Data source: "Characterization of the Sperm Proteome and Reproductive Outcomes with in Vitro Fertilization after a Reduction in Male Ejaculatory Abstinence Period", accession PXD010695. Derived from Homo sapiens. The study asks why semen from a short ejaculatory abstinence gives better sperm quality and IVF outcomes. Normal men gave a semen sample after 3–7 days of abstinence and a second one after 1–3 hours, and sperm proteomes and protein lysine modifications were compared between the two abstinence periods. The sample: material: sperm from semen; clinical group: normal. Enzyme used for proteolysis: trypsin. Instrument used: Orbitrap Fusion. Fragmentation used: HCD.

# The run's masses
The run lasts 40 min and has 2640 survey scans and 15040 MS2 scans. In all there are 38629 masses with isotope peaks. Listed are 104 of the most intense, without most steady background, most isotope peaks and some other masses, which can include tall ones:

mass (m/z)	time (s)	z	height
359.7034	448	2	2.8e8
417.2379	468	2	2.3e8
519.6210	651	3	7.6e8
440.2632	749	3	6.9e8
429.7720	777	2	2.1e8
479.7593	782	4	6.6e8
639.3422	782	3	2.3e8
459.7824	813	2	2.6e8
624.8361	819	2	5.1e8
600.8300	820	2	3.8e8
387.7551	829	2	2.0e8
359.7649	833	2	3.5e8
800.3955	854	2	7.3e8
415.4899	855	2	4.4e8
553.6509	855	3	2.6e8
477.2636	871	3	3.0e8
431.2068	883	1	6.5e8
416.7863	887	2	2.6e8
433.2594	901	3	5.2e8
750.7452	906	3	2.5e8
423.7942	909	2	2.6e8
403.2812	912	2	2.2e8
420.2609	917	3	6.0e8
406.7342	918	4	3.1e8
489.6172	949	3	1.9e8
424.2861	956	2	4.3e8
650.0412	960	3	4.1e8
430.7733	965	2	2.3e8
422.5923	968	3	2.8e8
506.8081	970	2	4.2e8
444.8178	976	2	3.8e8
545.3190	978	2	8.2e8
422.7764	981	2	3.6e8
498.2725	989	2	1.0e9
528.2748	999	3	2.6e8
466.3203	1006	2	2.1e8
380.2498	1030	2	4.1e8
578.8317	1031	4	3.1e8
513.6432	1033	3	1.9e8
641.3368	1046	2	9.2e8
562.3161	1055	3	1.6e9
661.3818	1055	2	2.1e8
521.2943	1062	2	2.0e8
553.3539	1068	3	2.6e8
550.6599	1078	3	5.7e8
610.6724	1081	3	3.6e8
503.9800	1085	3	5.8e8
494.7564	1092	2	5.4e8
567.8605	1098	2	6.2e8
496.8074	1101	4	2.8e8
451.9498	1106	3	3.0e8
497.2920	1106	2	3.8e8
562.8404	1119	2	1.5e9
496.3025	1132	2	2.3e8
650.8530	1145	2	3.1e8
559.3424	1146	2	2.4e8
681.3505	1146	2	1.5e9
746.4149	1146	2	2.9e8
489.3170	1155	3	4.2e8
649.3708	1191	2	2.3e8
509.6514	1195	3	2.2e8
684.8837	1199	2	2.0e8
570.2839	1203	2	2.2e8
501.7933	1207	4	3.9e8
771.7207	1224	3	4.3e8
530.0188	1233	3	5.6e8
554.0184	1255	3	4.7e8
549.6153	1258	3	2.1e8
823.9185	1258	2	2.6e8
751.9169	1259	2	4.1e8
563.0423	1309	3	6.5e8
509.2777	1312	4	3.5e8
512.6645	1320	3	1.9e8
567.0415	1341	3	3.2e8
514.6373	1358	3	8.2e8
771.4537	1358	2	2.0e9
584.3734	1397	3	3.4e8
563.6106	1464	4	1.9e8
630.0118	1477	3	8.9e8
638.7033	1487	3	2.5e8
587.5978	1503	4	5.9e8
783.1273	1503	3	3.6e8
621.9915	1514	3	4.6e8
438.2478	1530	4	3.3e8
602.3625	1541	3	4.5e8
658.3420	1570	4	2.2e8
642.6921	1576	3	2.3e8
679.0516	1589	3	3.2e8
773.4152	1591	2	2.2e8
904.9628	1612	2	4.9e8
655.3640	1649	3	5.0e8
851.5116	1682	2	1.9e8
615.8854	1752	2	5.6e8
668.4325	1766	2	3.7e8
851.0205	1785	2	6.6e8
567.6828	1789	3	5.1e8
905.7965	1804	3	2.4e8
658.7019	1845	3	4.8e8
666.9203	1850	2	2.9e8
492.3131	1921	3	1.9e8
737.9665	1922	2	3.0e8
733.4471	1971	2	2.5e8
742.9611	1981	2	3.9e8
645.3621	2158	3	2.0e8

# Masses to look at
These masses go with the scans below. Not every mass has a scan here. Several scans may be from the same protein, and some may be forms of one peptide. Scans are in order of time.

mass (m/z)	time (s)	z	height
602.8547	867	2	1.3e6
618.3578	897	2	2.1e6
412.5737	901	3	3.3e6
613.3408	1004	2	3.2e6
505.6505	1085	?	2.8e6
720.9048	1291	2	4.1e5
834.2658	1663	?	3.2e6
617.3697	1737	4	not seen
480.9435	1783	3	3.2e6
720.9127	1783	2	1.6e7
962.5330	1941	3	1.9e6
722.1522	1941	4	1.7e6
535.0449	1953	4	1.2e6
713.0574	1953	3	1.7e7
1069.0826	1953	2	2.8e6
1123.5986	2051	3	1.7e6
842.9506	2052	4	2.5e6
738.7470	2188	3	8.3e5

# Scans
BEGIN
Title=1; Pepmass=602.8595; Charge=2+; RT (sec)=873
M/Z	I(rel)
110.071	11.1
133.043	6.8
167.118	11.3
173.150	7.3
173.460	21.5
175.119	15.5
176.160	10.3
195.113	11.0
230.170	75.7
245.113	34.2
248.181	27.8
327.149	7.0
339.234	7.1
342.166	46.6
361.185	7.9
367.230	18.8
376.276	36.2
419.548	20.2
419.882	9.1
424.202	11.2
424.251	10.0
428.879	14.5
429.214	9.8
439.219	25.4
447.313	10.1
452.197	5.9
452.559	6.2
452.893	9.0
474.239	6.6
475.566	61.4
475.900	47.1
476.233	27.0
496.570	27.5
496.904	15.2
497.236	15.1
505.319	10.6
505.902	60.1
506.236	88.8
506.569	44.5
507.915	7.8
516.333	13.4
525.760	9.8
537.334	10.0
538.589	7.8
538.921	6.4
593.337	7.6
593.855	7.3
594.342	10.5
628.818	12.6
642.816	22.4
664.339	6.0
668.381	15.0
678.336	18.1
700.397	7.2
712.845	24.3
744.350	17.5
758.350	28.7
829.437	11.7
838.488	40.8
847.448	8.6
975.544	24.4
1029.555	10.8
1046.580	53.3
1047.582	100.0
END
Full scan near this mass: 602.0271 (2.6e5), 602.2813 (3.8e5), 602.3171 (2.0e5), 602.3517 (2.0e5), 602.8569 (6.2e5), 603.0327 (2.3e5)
Sequences that fit: no peptide assigned

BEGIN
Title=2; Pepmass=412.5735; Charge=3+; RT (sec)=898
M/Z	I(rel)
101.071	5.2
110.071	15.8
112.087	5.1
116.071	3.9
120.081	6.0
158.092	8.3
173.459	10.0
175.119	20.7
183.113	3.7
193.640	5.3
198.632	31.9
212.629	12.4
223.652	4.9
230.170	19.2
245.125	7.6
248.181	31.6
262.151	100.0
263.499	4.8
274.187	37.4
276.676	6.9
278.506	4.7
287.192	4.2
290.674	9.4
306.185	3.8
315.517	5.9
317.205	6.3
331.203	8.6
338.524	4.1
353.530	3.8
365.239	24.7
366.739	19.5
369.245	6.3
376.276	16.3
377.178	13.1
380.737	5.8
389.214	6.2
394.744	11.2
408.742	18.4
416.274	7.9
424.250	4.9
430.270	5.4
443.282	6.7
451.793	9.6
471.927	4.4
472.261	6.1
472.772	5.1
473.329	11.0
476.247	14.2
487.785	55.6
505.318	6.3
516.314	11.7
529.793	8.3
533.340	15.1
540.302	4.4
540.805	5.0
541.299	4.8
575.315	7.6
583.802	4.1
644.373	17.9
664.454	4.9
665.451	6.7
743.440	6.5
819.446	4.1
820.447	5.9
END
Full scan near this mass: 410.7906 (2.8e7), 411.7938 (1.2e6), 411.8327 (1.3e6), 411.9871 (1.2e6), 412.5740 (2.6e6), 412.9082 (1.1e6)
Sequences that fit:
- [+229.1629]-RFQVVDSR - 99%
Annotated peaks: immonium Q at 101.071 | immonium R-NH3 at 112.087 | immonium F at 120.081 | y(1)-NH3 at 158.092 | y(1) at 175.119 | b(1)++ at 193.640 | tag ion at 230.170 | y(2)-NH3 at 245.125 | y(2) at 262.151 | b(3)++ at 331.203 | y(3) at 377.178 | b(4)++ at 380.737 | b(5)++ at 430.270 | y(4) at 476.247 | b(6)++ at 487.785 | b(2)-NH3 at 516.314 | b(2) at 533.340 | y(5) at 575.315 | b(3)-NH3 at 644.373 | b(4)-NH3 at 743.440

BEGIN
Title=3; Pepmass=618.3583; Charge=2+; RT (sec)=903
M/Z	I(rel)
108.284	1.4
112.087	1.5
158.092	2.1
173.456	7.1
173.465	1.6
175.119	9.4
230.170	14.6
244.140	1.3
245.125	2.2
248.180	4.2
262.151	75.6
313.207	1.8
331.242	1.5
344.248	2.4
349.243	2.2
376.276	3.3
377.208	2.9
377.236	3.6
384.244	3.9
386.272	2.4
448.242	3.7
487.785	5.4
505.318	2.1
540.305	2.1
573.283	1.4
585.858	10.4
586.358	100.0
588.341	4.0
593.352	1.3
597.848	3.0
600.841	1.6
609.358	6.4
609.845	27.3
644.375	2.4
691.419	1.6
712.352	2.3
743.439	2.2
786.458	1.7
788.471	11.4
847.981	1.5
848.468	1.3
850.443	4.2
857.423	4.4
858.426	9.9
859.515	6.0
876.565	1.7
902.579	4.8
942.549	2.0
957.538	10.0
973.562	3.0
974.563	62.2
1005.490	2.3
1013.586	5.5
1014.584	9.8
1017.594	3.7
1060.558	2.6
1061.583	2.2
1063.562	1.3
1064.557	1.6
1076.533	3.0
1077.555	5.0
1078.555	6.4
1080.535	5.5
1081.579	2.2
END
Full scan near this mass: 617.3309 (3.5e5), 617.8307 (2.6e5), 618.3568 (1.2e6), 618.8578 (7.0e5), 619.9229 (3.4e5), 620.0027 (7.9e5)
Same neutral mass as scan 2, in a different charge state and at about the same time. Shared peaks include scan 2's b(6)++, y(1) and y(2).
Sequences that fit:
- [+229.1629]-RFQVVDSR - 85%
Annotated peaks: immonium R-NH3 at 112.087 | y(1)-NH3 at 158.092 | y(1) at 175.119 | tag ion at 230.170 | y(2)-H2O at 244.140 | y(2)-NH3 at 245.125 | y(2) at 262.151 | b(1) at 386.272 | b(6)++ at 487.785 | p-NH3++ at 609.845 | b(3)-NH3 at 644.375 | b(4)-NH3 at 743.439 | y(7) at 850.443 | b(6)-NH3 at 957.538 | b(6) at 974.563

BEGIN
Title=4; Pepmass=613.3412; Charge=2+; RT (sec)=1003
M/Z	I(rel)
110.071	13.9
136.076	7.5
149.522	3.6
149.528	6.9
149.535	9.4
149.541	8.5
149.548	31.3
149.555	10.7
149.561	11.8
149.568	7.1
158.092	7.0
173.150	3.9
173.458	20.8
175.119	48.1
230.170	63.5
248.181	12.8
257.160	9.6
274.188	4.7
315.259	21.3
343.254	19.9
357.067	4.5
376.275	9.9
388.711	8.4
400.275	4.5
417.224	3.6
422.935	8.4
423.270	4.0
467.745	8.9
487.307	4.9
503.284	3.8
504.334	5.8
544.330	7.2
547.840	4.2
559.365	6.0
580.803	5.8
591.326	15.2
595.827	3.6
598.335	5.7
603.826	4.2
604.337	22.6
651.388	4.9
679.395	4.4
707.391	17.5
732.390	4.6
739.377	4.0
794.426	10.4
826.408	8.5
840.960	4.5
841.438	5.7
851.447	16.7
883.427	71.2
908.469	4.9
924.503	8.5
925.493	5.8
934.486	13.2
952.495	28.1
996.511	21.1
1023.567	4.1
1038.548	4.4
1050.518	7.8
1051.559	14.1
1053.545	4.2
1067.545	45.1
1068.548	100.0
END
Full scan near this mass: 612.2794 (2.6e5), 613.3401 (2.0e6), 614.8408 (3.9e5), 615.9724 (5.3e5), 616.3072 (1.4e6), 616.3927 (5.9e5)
Sequences that fit:
- [+229.1629]-IGSGYSGTVR - 99%
Annotated peaks: immonium Y at 136.076 | y(1)-NH3 at 158.092 | y(1) at 175.119 | tag ion at 230.170 | y(2)-NH3 at 257.160 | y(2) at 274.188 | a(1) at 315.259 | b(1) at 343.254 | b(2) at 400.275 | b(3) at 487.307 | b(4) at 544.330 | p-H2O++ at 604.337 | a(5) at 679.395 | b(5) at 707.391 | y(7) at 739.377 | b(6) at 794.426 | y(8) at 826.408 | b(7) at 851.447 | y(9) at 883.427 | a(8) at 924.503 | b(8)-H2O at 934.486 | b(8) at 952.495 | a(9) at 1023.567 | b(9) at 1051.559

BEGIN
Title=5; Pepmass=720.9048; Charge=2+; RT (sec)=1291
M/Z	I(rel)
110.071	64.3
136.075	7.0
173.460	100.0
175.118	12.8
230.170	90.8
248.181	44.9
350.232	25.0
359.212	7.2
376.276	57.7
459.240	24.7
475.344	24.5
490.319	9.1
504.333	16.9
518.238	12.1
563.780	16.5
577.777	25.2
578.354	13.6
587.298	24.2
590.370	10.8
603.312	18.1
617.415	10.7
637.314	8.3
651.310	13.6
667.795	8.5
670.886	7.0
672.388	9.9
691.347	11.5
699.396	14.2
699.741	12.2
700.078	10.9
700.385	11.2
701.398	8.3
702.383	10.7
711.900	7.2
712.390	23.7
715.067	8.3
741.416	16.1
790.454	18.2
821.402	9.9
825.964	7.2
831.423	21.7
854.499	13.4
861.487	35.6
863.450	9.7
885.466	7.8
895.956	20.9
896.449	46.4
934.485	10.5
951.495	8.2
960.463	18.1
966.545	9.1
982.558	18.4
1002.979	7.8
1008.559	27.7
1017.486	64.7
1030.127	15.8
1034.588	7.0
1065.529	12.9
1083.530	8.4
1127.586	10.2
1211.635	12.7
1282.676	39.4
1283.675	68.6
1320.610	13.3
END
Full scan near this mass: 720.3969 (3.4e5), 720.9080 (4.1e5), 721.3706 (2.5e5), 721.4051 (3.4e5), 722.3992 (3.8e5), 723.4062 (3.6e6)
Sequences that fit:
- [+229.1629]-NDQIYAMK[+229.1629] - 90%
Annotated peaks: immonium Y at 136.075 | tag ion at 230.170 | y(1) at 376.276 | b(2) at 459.240 | y(3) at 578.354 | b(3) at 587.298 | a(4) at 672.388 | b(4) at 700.385 | p-H2O++ at 711.900 | p-NH3++ at 712.390 | y(4) at 741.416 | y(5) at 854.499 | b(5) at 863.450 | b(6) at 934.485 | y(6) at 982.558 | b(7) at 1065.529
Probably mixed in: [+229.1629]-GNAMVEEGHFAAEDVK[+229.1629], 3+, precursor 721.37. Ions: y(2) at 475.344 | y(3) at 590.370 | b(4) at 603.312 | b(5) at 702.383 | y(5) at 790.454 | b(6) at 831.423 | y(6) at 861.487 | b(7) at 960.463 | y(7) at 1008.559 | b(8) at 1017.486

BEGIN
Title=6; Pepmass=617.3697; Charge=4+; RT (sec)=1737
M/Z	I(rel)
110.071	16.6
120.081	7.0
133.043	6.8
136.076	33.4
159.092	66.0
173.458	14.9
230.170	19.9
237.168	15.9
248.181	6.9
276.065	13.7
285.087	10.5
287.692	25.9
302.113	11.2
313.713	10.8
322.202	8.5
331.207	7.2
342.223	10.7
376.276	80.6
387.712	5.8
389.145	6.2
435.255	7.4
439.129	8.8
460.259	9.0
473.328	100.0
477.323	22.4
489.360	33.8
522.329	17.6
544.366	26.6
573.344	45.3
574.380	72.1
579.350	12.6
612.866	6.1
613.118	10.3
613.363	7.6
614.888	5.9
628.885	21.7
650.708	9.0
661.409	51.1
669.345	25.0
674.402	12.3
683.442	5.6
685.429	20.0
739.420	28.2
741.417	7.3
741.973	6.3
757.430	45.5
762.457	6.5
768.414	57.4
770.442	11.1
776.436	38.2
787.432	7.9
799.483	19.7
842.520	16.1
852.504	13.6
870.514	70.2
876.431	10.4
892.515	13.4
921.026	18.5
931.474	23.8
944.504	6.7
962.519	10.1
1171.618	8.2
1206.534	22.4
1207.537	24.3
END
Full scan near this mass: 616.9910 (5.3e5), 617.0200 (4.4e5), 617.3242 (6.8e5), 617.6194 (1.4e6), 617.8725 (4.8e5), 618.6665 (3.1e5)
Sequences that fit:
- [+229.1629]-DLK[+229.1629]LDNVLLDADGHIK[+229.1629] - 99%
Annotated peaks: immonium H at 110.071 | tag ion at 230.170 | y(3)++ at 313.713 | y(4)++ at 342.223 | y(1) at 376.276 | y(6)++ at 435.255 | y(2) at 489.360 | b(5)++ at 522.329 | b(6)++ at 579.350 | p-H2O++++ at 612.866 | p-NH3++++ at 613.118 | p-NH3++++ iso1 at 613.363 | b(7)++ at 628.885 | y(4) at 683.442 | b(8)++ at 685.429 | b(9)++ at 741.973 | b(10)++ at 799.483 | b(12)++ at 892.515 | b(13)++ at 921.026
Probably mixed in: [+229.1629]-FYEVYC[+57.0215]DVAPK[+229.1629], 3+, precursor 616.99. Ions: y(2) at 473.328 | y(3) at 544.366 | b(3) at 669.345 | b(4) at 768.414 | b(5) at 931.474 | b(7) at 1206.534

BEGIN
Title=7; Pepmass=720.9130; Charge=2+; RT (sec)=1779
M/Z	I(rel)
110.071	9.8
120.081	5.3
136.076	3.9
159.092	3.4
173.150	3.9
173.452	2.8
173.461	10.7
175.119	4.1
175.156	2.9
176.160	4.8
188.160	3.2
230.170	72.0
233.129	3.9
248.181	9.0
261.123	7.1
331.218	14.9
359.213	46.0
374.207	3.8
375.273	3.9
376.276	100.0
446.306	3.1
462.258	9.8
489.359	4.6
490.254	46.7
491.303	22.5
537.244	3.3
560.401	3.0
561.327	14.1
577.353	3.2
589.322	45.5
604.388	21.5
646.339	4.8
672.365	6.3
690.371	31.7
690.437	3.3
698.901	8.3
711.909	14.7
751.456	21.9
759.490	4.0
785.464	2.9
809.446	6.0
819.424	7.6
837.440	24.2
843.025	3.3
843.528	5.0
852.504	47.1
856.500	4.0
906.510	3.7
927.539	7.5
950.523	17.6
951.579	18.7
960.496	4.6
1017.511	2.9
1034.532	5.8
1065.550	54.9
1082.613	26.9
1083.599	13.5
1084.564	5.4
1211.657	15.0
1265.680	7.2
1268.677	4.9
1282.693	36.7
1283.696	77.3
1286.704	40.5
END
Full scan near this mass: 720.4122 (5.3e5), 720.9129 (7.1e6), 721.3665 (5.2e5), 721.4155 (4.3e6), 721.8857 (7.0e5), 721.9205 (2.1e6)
Sequences that fit:
- [+229.1629]-EMVTFLDK[+229.1629] - 99%
Annotated peaks: immonium F at 120.081 | tag ion at 230.170 | a(1) at 331.218 | b(1) at 359.213 | y(1) at 376.276 | a(2) at 462.258 | b(2) at 490.254 | y(2) at 491.303 | a(3) at 561.327 | b(3) at 589.322 | y(3) at 604.388 | b(4)-H2O at 672.365 | b(4) at 690.371 | p-H2O++ at 711.909 | y(4) at 751.456 | a(5) at 809.446 | b(5)-H2O at 819.424 | b(5) at 837.440 | y(5) at 852.504 | b(6) at 950.523 | y(6) at 951.579 | b(7) at 1065.550 | y(7) at 1082.613

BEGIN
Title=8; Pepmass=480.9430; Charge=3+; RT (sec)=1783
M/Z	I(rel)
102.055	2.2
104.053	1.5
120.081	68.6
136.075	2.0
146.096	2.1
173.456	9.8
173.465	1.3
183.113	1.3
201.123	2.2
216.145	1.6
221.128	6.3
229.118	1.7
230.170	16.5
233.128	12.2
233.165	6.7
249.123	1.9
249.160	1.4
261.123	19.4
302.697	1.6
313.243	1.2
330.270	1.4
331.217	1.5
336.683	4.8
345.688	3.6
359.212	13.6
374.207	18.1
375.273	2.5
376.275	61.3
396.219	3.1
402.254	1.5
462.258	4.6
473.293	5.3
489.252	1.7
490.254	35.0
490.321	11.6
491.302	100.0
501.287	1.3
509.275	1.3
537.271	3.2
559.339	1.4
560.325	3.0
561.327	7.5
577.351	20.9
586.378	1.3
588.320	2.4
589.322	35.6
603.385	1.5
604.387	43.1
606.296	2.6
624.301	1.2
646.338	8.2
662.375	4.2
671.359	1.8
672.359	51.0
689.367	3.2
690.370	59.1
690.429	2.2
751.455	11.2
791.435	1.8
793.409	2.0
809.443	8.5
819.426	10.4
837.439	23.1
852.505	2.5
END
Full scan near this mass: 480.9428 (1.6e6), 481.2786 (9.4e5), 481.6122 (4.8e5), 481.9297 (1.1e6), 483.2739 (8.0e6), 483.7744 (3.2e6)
The same neutral mass as scan 7, at another charge and at about the same time. Shared peaks include that scan's b(3), b(4), b(5), y(1), y(2), y(3), y(4) and y(5).
Sequences that fit:
- [+229.1629]-EMVTFLDK[+229.1629] - 99%
Annotated peaks: immonium E at 102.055 | immonium M at 104.053 | immonium F at 120.081 | VT-H2O internal at 183.113 | VT internal at 201.123 | TF-CO internal at 221.128 | LD internal at 229.118 | tag ion at 230.170 | TF internal at 249.123 | y(3)++ at 302.697 | a(1) at 331.217 | b(1) at 359.212 | y(1) at 376.275 | a(2) at 462.258 | y(2)-H2O at 473.293 | b(2) at 490.254 | y(2) at 491.302 | a(3) at 561.327 | y(3)-H2O at 586.378 | b(3) at 589.322 | y(3) at 604.387 | a(4) at 662.375 | b(4)-H2O at 672.359 | b(4) at 690.370 | y(4) at 751.455 | a(5) at 809.443 | b(5)-H2O at 819.426 | b(5) at 837.439 | y(5) at 852.505

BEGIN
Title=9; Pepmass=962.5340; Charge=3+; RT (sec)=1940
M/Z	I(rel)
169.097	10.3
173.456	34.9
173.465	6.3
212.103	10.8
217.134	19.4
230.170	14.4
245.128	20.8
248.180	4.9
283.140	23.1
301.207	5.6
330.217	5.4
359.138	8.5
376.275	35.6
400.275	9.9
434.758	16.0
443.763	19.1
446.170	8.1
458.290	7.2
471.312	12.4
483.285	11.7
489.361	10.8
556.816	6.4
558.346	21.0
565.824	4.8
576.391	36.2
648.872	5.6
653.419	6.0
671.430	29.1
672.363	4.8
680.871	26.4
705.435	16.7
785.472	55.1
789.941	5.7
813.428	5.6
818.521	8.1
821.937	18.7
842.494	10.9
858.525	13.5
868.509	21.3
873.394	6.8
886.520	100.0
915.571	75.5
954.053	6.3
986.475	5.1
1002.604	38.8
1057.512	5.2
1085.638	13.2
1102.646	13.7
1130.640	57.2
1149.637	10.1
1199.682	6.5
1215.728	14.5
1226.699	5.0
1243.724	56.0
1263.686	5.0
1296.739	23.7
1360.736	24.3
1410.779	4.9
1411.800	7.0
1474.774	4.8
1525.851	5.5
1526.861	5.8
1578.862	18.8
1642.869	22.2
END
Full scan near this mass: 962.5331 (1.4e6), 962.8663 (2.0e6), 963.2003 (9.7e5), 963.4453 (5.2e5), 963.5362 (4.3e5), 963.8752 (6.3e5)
Sequences that fit:
- [+229.1629]-AVASLNTPFIPANPNM[+15.9949]SPLESIK[+229.1629] - 99%
Annotated peaks: PA internal at 169.097 | NP internal at 212.103 | PF-CO internal at 217.134 | tag ion at 230.170 | PF internal at 245.128 | PAN internal at 283.140 | b(1) at 301.207 | PNM[+15.9949] internal at 359.138 | y(1) at 376.275 | b(2) at 400.275 | PNM[+15.9949]S internal at 446.170 | y(6)++ at 458.290 | b(3) at 471.312 | y(2) at 489.361 | b(4) at 558.346 | y(3) at 576.391 | y(10)-CH4SO++ at 648.872 | b(5)-H2O at 653.419 | b(5) at 671.430 | y(10)-NH3++ at 672.363 | y(10)++ at 680.871 | y(4) at 705.435 | b(6) at 785.472 | y(13)-CH4SO++ at 789.941 | y(13)-NH3++ at 813.428 | y(5) at 818.521 | y(13)++ at 821.937 | a(7) at 858.525 | b(7)-H2O at 868.509 | b(7) at 886.520 | y(6) at 915.571 | y(7) at 1002.604 | y(8)-CH4SO at 1085.638 | a(9) at 1102.646 | b(9) at 1130.640 | y(8) at 1149.637 | y(9)-CH4SO at 1199.682 | a(10) at 1215.728 | b(10)-NH3 at 1226.699 | b(10) at 1243.724 | y(9) at 1263.686 | y(10)-CH4SO at 1296.739 | y(10) at 1360.736 | y(11)-CH4SO at 1410.779 | y(11) at 1474.774 | b(13) at 1525.851 | b(13) iso1 at 1526.861 | y(13)-CH4SO at 1578.862 | y(13) at 1642.869

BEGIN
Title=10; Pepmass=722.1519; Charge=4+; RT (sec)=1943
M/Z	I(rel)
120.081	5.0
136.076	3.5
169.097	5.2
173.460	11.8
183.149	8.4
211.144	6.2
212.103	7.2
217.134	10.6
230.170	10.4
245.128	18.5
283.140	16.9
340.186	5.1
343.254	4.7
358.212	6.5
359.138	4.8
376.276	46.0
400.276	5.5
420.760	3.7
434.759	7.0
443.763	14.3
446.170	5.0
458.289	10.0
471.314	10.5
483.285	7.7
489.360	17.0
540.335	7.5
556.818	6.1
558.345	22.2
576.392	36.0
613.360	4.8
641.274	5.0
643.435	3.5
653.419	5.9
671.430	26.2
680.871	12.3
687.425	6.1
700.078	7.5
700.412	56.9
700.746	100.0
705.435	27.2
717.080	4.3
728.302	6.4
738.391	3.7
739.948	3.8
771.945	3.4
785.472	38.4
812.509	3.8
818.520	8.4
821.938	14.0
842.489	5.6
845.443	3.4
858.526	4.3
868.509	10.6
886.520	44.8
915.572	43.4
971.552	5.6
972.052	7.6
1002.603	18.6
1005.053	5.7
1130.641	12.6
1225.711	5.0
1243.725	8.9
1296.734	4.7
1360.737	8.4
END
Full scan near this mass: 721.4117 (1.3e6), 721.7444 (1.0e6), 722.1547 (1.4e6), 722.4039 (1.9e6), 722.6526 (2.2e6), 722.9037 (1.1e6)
Same neutral mass as scan 9, at another charge and at about the same time. The peaks in common include that scan's y(4), y(5), y(6), y(6)++, y(7), y(10), y(10)++ and y(13)++.
Sequences that fit:
- [+229.1629]-AVASLNTPFIPANPNM[+15.9949]SPLESIK[+229.1629] - 99%
Annotated peaks: immonium F at 120.081 | PA internal at 169.097 | IP-CO internal at 183.149 | IP internal at 211.144 | NP internal at 212.103 | PF-CO internal at 217.134 | tag ion at 230.170 | PF internal at 245.128 | PAN internal at 283.140 | PLE internal at 340.186 | PFI internal at 358.212 | PNM[+15.9949] internal at 359.138 | y(1) at 376.276 | b(2) at 400.276 | PNM[+15.9949]S internal at 446.170 | y(6)++ at 458.289 | b(3) at 471.314 | y(2) at 489.360 | b(4)-H2O at 540.335 | b(4) at 558.345 | y(3) at 576.392 | PANPNM[+15.9949] internal at 641.274 | a(5) at 643.435 | b(5)-H2O at 653.419 | b(5) at 671.430 | y(10)++ at 680.871 | y(4)-H2O at 687.425 | y(4) at 705.435 | b(6) at 785.472 | y(5) at 818.520 | y(13)++ at 821.938 | a(7) at 858.526 | b(7)-H2O at 868.509 | b(7) at 886.520 | y(6) at 915.572 | y(7) at 1002.603 | b(9) at 1130.641 | b(10)-H2O at 1225.711 | b(10) at 1243.725 | y(10)-CH4SO at 1296.734 | y(10) at 1360.737

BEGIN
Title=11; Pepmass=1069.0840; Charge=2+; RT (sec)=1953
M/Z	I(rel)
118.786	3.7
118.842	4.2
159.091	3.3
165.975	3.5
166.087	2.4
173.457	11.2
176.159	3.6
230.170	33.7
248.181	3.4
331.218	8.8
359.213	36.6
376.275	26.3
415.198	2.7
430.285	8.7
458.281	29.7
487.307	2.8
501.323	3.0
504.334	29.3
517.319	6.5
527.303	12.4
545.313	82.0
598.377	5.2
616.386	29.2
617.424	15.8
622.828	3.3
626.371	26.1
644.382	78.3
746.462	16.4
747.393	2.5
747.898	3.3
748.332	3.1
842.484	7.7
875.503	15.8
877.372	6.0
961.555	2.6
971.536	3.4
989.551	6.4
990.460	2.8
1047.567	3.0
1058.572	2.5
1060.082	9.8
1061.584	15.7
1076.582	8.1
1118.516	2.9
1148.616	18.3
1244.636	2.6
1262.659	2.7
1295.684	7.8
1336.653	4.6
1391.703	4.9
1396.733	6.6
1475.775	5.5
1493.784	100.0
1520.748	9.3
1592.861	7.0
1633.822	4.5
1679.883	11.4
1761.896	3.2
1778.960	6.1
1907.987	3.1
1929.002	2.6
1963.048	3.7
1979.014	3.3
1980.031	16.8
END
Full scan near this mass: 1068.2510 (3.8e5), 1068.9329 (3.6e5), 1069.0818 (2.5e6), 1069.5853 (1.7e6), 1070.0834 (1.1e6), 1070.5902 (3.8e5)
Sequences that fit:
- [+229.1629]-EVSVPTFSWEEIQK[+229.1629] - 99%
Annotated peaks: immonium W at 159.091 | tag ion at 230.170 | a(1) at 331.218 | b(1) at 359.213 | y(1) at 376.275 | a(2) at 430.285 | b(2) at 458.281 | y(2)-NH3 at 487.307 | y(2) at 504.334 | a(3) at 517.319 | b(3)-H2O at 527.303 | b(3) at 545.313 | a(4) at 616.386 | y(3) at 617.424 | b(4)-H2O at 626.371 | b(4) at 644.382 | y(4) at 746.462 | y(10)++ at 747.393 | y(10)++ iso1 at 747.898 | PTFSWE internal at 748.332 | b(6) at 842.484 | y(5) at 875.503 | a(7) at 961.555 | b(7)-H2O at 971.536 | b(7) at 989.551 | b(8)-H2O at 1058.572 | p-H2O++ at 1060.082 | y(6) at 1061.584 | b(8) at 1076.582 | y(7) at 1148.616 | b(9) at 1262.659 | y(8) at 1295.684 | b(10) at 1391.703 | y(9) at 1396.733 | y(10)-H2O at 1475.775 | y(10) at 1493.784 | b(11) at 1520.748 | y(11) at 1592.861 | b(12) at 1633.822 | y(12) at 1679.883 | b(13) at 1761.896 | y(13) at 1778.960

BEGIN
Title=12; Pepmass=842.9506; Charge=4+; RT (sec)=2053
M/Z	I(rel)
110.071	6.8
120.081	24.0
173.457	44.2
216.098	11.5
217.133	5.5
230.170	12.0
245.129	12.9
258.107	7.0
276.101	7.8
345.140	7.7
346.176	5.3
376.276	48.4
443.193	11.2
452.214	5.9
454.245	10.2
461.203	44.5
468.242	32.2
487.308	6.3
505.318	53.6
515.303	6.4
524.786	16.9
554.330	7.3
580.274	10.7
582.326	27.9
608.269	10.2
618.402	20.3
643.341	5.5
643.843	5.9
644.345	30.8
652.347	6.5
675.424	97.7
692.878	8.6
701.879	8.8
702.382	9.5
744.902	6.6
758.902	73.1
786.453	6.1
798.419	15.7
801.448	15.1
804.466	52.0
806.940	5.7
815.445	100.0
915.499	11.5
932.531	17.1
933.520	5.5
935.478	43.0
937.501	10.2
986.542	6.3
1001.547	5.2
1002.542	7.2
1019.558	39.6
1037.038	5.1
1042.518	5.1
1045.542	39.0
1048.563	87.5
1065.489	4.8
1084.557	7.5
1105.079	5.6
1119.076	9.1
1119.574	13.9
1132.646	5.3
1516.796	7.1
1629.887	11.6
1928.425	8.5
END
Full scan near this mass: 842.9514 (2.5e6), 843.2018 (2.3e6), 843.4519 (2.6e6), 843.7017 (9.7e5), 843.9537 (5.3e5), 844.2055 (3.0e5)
Sequences that fit:
- [+229.1629]-DGIEPGHIPGTVNIPFTDFLSQEGLEK[+229.1629] - 99%
Annotated peaks: immonium H at 110.071 | immonium F at 120.081 | SQ internal at 216.098 | PF-CO internal at 217.133 | tag ion at 230.170 | PF internal at 245.129 | QE internal at 258.107 | SQE internal at 345.140 | PFT internal at 346.176 | y(1) at 376.276 | PFTD internal at 461.203 | b(7)++ at 468.242 | a(3) at 487.308 | y(2) at 505.318 | b(3) at 515.303 | b(8)++ at 524.786 | PGTVNI internal at 582.326 | PFTDF internal at 608.269 | y(3) at 618.402 | b(11)-H2O++ at 643.341 | b(11)-H2O++ iso1 at 643.843 | b(4) at 644.345 | b(11)++ at 652.347 | y(4) at 675.424 | b(12)-H2O++ at 692.878 | b(12)++ at 701.879 | b(12)++ iso1 at 702.382 | b(13)++ at 758.902 | y(5)-H2O at 786.453 | b(6) at 798.419 | y(5) at 804.466 | b(14)++ at 815.445 | y(6)-NH3 at 915.499 | y(6) at 932.531 | b(7) at 935.478 | b(16)++ at 937.501 | y(7)-H2O at 1001.547 | y(7) at 1019.558 | b(18)-NH3++ at 1037.038 | b(18)++ at 1045.542 | b(8) at 1048.563 | b(19)++ at 1119.076 | b(19)++ iso1 at 1119.574 | y(8) at 1132.646 | b(13) at 1516.796 | b(14) at 1629.887

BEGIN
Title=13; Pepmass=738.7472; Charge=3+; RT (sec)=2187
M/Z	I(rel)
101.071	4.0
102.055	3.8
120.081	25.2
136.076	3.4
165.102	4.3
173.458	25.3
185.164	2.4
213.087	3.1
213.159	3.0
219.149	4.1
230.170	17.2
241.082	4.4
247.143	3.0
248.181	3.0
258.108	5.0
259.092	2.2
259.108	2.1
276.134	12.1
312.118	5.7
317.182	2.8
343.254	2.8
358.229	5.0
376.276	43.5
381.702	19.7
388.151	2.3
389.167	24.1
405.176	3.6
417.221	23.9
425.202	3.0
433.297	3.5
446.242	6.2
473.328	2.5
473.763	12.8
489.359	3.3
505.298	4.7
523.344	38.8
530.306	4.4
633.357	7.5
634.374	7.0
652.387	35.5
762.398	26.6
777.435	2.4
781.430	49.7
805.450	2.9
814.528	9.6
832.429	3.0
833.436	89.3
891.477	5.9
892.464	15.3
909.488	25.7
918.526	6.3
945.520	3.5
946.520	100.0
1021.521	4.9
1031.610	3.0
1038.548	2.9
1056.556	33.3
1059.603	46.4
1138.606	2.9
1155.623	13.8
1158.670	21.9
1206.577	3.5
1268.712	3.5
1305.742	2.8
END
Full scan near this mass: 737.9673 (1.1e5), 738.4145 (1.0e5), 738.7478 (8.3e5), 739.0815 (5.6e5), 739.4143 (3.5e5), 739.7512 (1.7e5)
Sequences that fit:
- [+229.1629]-QFQEAIIVFQEEFK[+229.1629] - 99%
Annotated peaks: immonium Q at 101.071 | immonium E at 102.055 | immonium F at 120.081 | IV-CO internal at 185.164 | IV internal at 213.159 | VF-CO internal at 219.149 | tag ion at 230.170 | EE-H2O internal at 241.082 | VF internal at 247.143 | QE internal at 258.108 | EE internal at 259.092 | FQ internal at 276.134 | b(1) at 358.229 | y(1) at 376.276 | FQE internal at 405.176 | y(5)-H2O++ at 446.242 | b(2) at 505.298 | y(2) at 523.344 | b(3) at 633.357 | y(3)-H2O at 634.374 | y(3) at 652.387 | b(4) at 762.398 | y(4) at 781.430 | b(5) at 833.436 | y(5)-H2O at 891.477 | y(5)-NH3 at 892.464 | y(5) at 909.488 | a(6) at 918.526 | b(6) at 946.520 | a(7) at 1031.610 | y(6)-H2O at 1038.548 | y(6) at 1056.556 | b(7) at 1059.603 | y(7)-NH3 at 1138.606 | y(7) at 1155.623 | b(8) at 1158.670 | y(8) at 1268.712 | b(9) at 1305.742

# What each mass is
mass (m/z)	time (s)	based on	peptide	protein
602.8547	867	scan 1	unknown	-
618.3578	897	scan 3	[+229.1629]-RFQVVDSR	MPST
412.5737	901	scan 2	[+229.1629]-RFQVVDSR	MPST
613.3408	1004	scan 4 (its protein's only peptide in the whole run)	[+229.1629]-IGSGYSGTVR	MYCBP2 (rests on one peptide)
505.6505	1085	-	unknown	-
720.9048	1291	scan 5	[+229.1629]-NDQIYAMK[+229.1629]	PRKCZ
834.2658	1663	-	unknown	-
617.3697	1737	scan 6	[+229.1629]-DLK[+229.1629]LDNVLLDADGHIK[+229.1629]	PRKCZ
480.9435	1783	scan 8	[+229.1629]-EMVTFLDK[+229.1629]	EPHX2
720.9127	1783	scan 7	[+229.1629]-EMVTFLDK[+229.1629]	EPHX2
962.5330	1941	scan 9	[+229.1629]-AVASLNTPFIPANPNM[+15.9949]SPLESIK[+229.1629]	EPHX2
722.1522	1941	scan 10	[+229.1629]-AVASLNTPFIPANPNM[+15.9949]SPLESIK[+229.1629]	EPHX2
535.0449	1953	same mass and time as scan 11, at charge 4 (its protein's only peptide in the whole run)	[+229.1629]-EVSVPTFSWEEIQK[+229.1629]	FADS2 (rests on one peptide)
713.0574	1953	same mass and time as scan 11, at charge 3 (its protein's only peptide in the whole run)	[+229.1629]-EVSVPTFSWEEIQK[+229.1629]	FADS2 (rests on one peptide)
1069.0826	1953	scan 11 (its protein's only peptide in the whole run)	[+229.1629]-EVSVPTFSWEEIQK[+229.1629]	FADS2 (rests on one peptide)
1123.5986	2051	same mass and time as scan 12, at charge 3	[+229.1629]-DGIEPGHIPGTVNIPFTDFLSQEGLEK[+229.1629]	MPST
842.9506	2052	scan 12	[+229.1629]-DGIEPGHIPGTVNIPFTDFLSQEGLEK[+229.1629]	MPST
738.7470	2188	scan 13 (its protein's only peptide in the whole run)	[+229.1629]-QFQEAIIVFQEEFK[+229.1629]	TSPAN8 (rests on one peptide)

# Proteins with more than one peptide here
- Scans 2, 3 and 12: 2 peptides of 3-mercaptopyruvate sulfurtransferase (MPST, P25325). These scans cover residues 177-184 and 198-224 of its 297 residues.
- Scans 5 and 6: 2 peptides of Protein kinase C zeta type (PRKCZ, Q05513). These scans cover residues 274-281 and 376-391 of its 592 residues.
- Scans 7, 8, 9 and 10: 2 peptides of Bifunctional epoxide hydrolase 2 (EPHX2, P34913). These scans cover residues 316-323 and 354-376 of its 555 residues.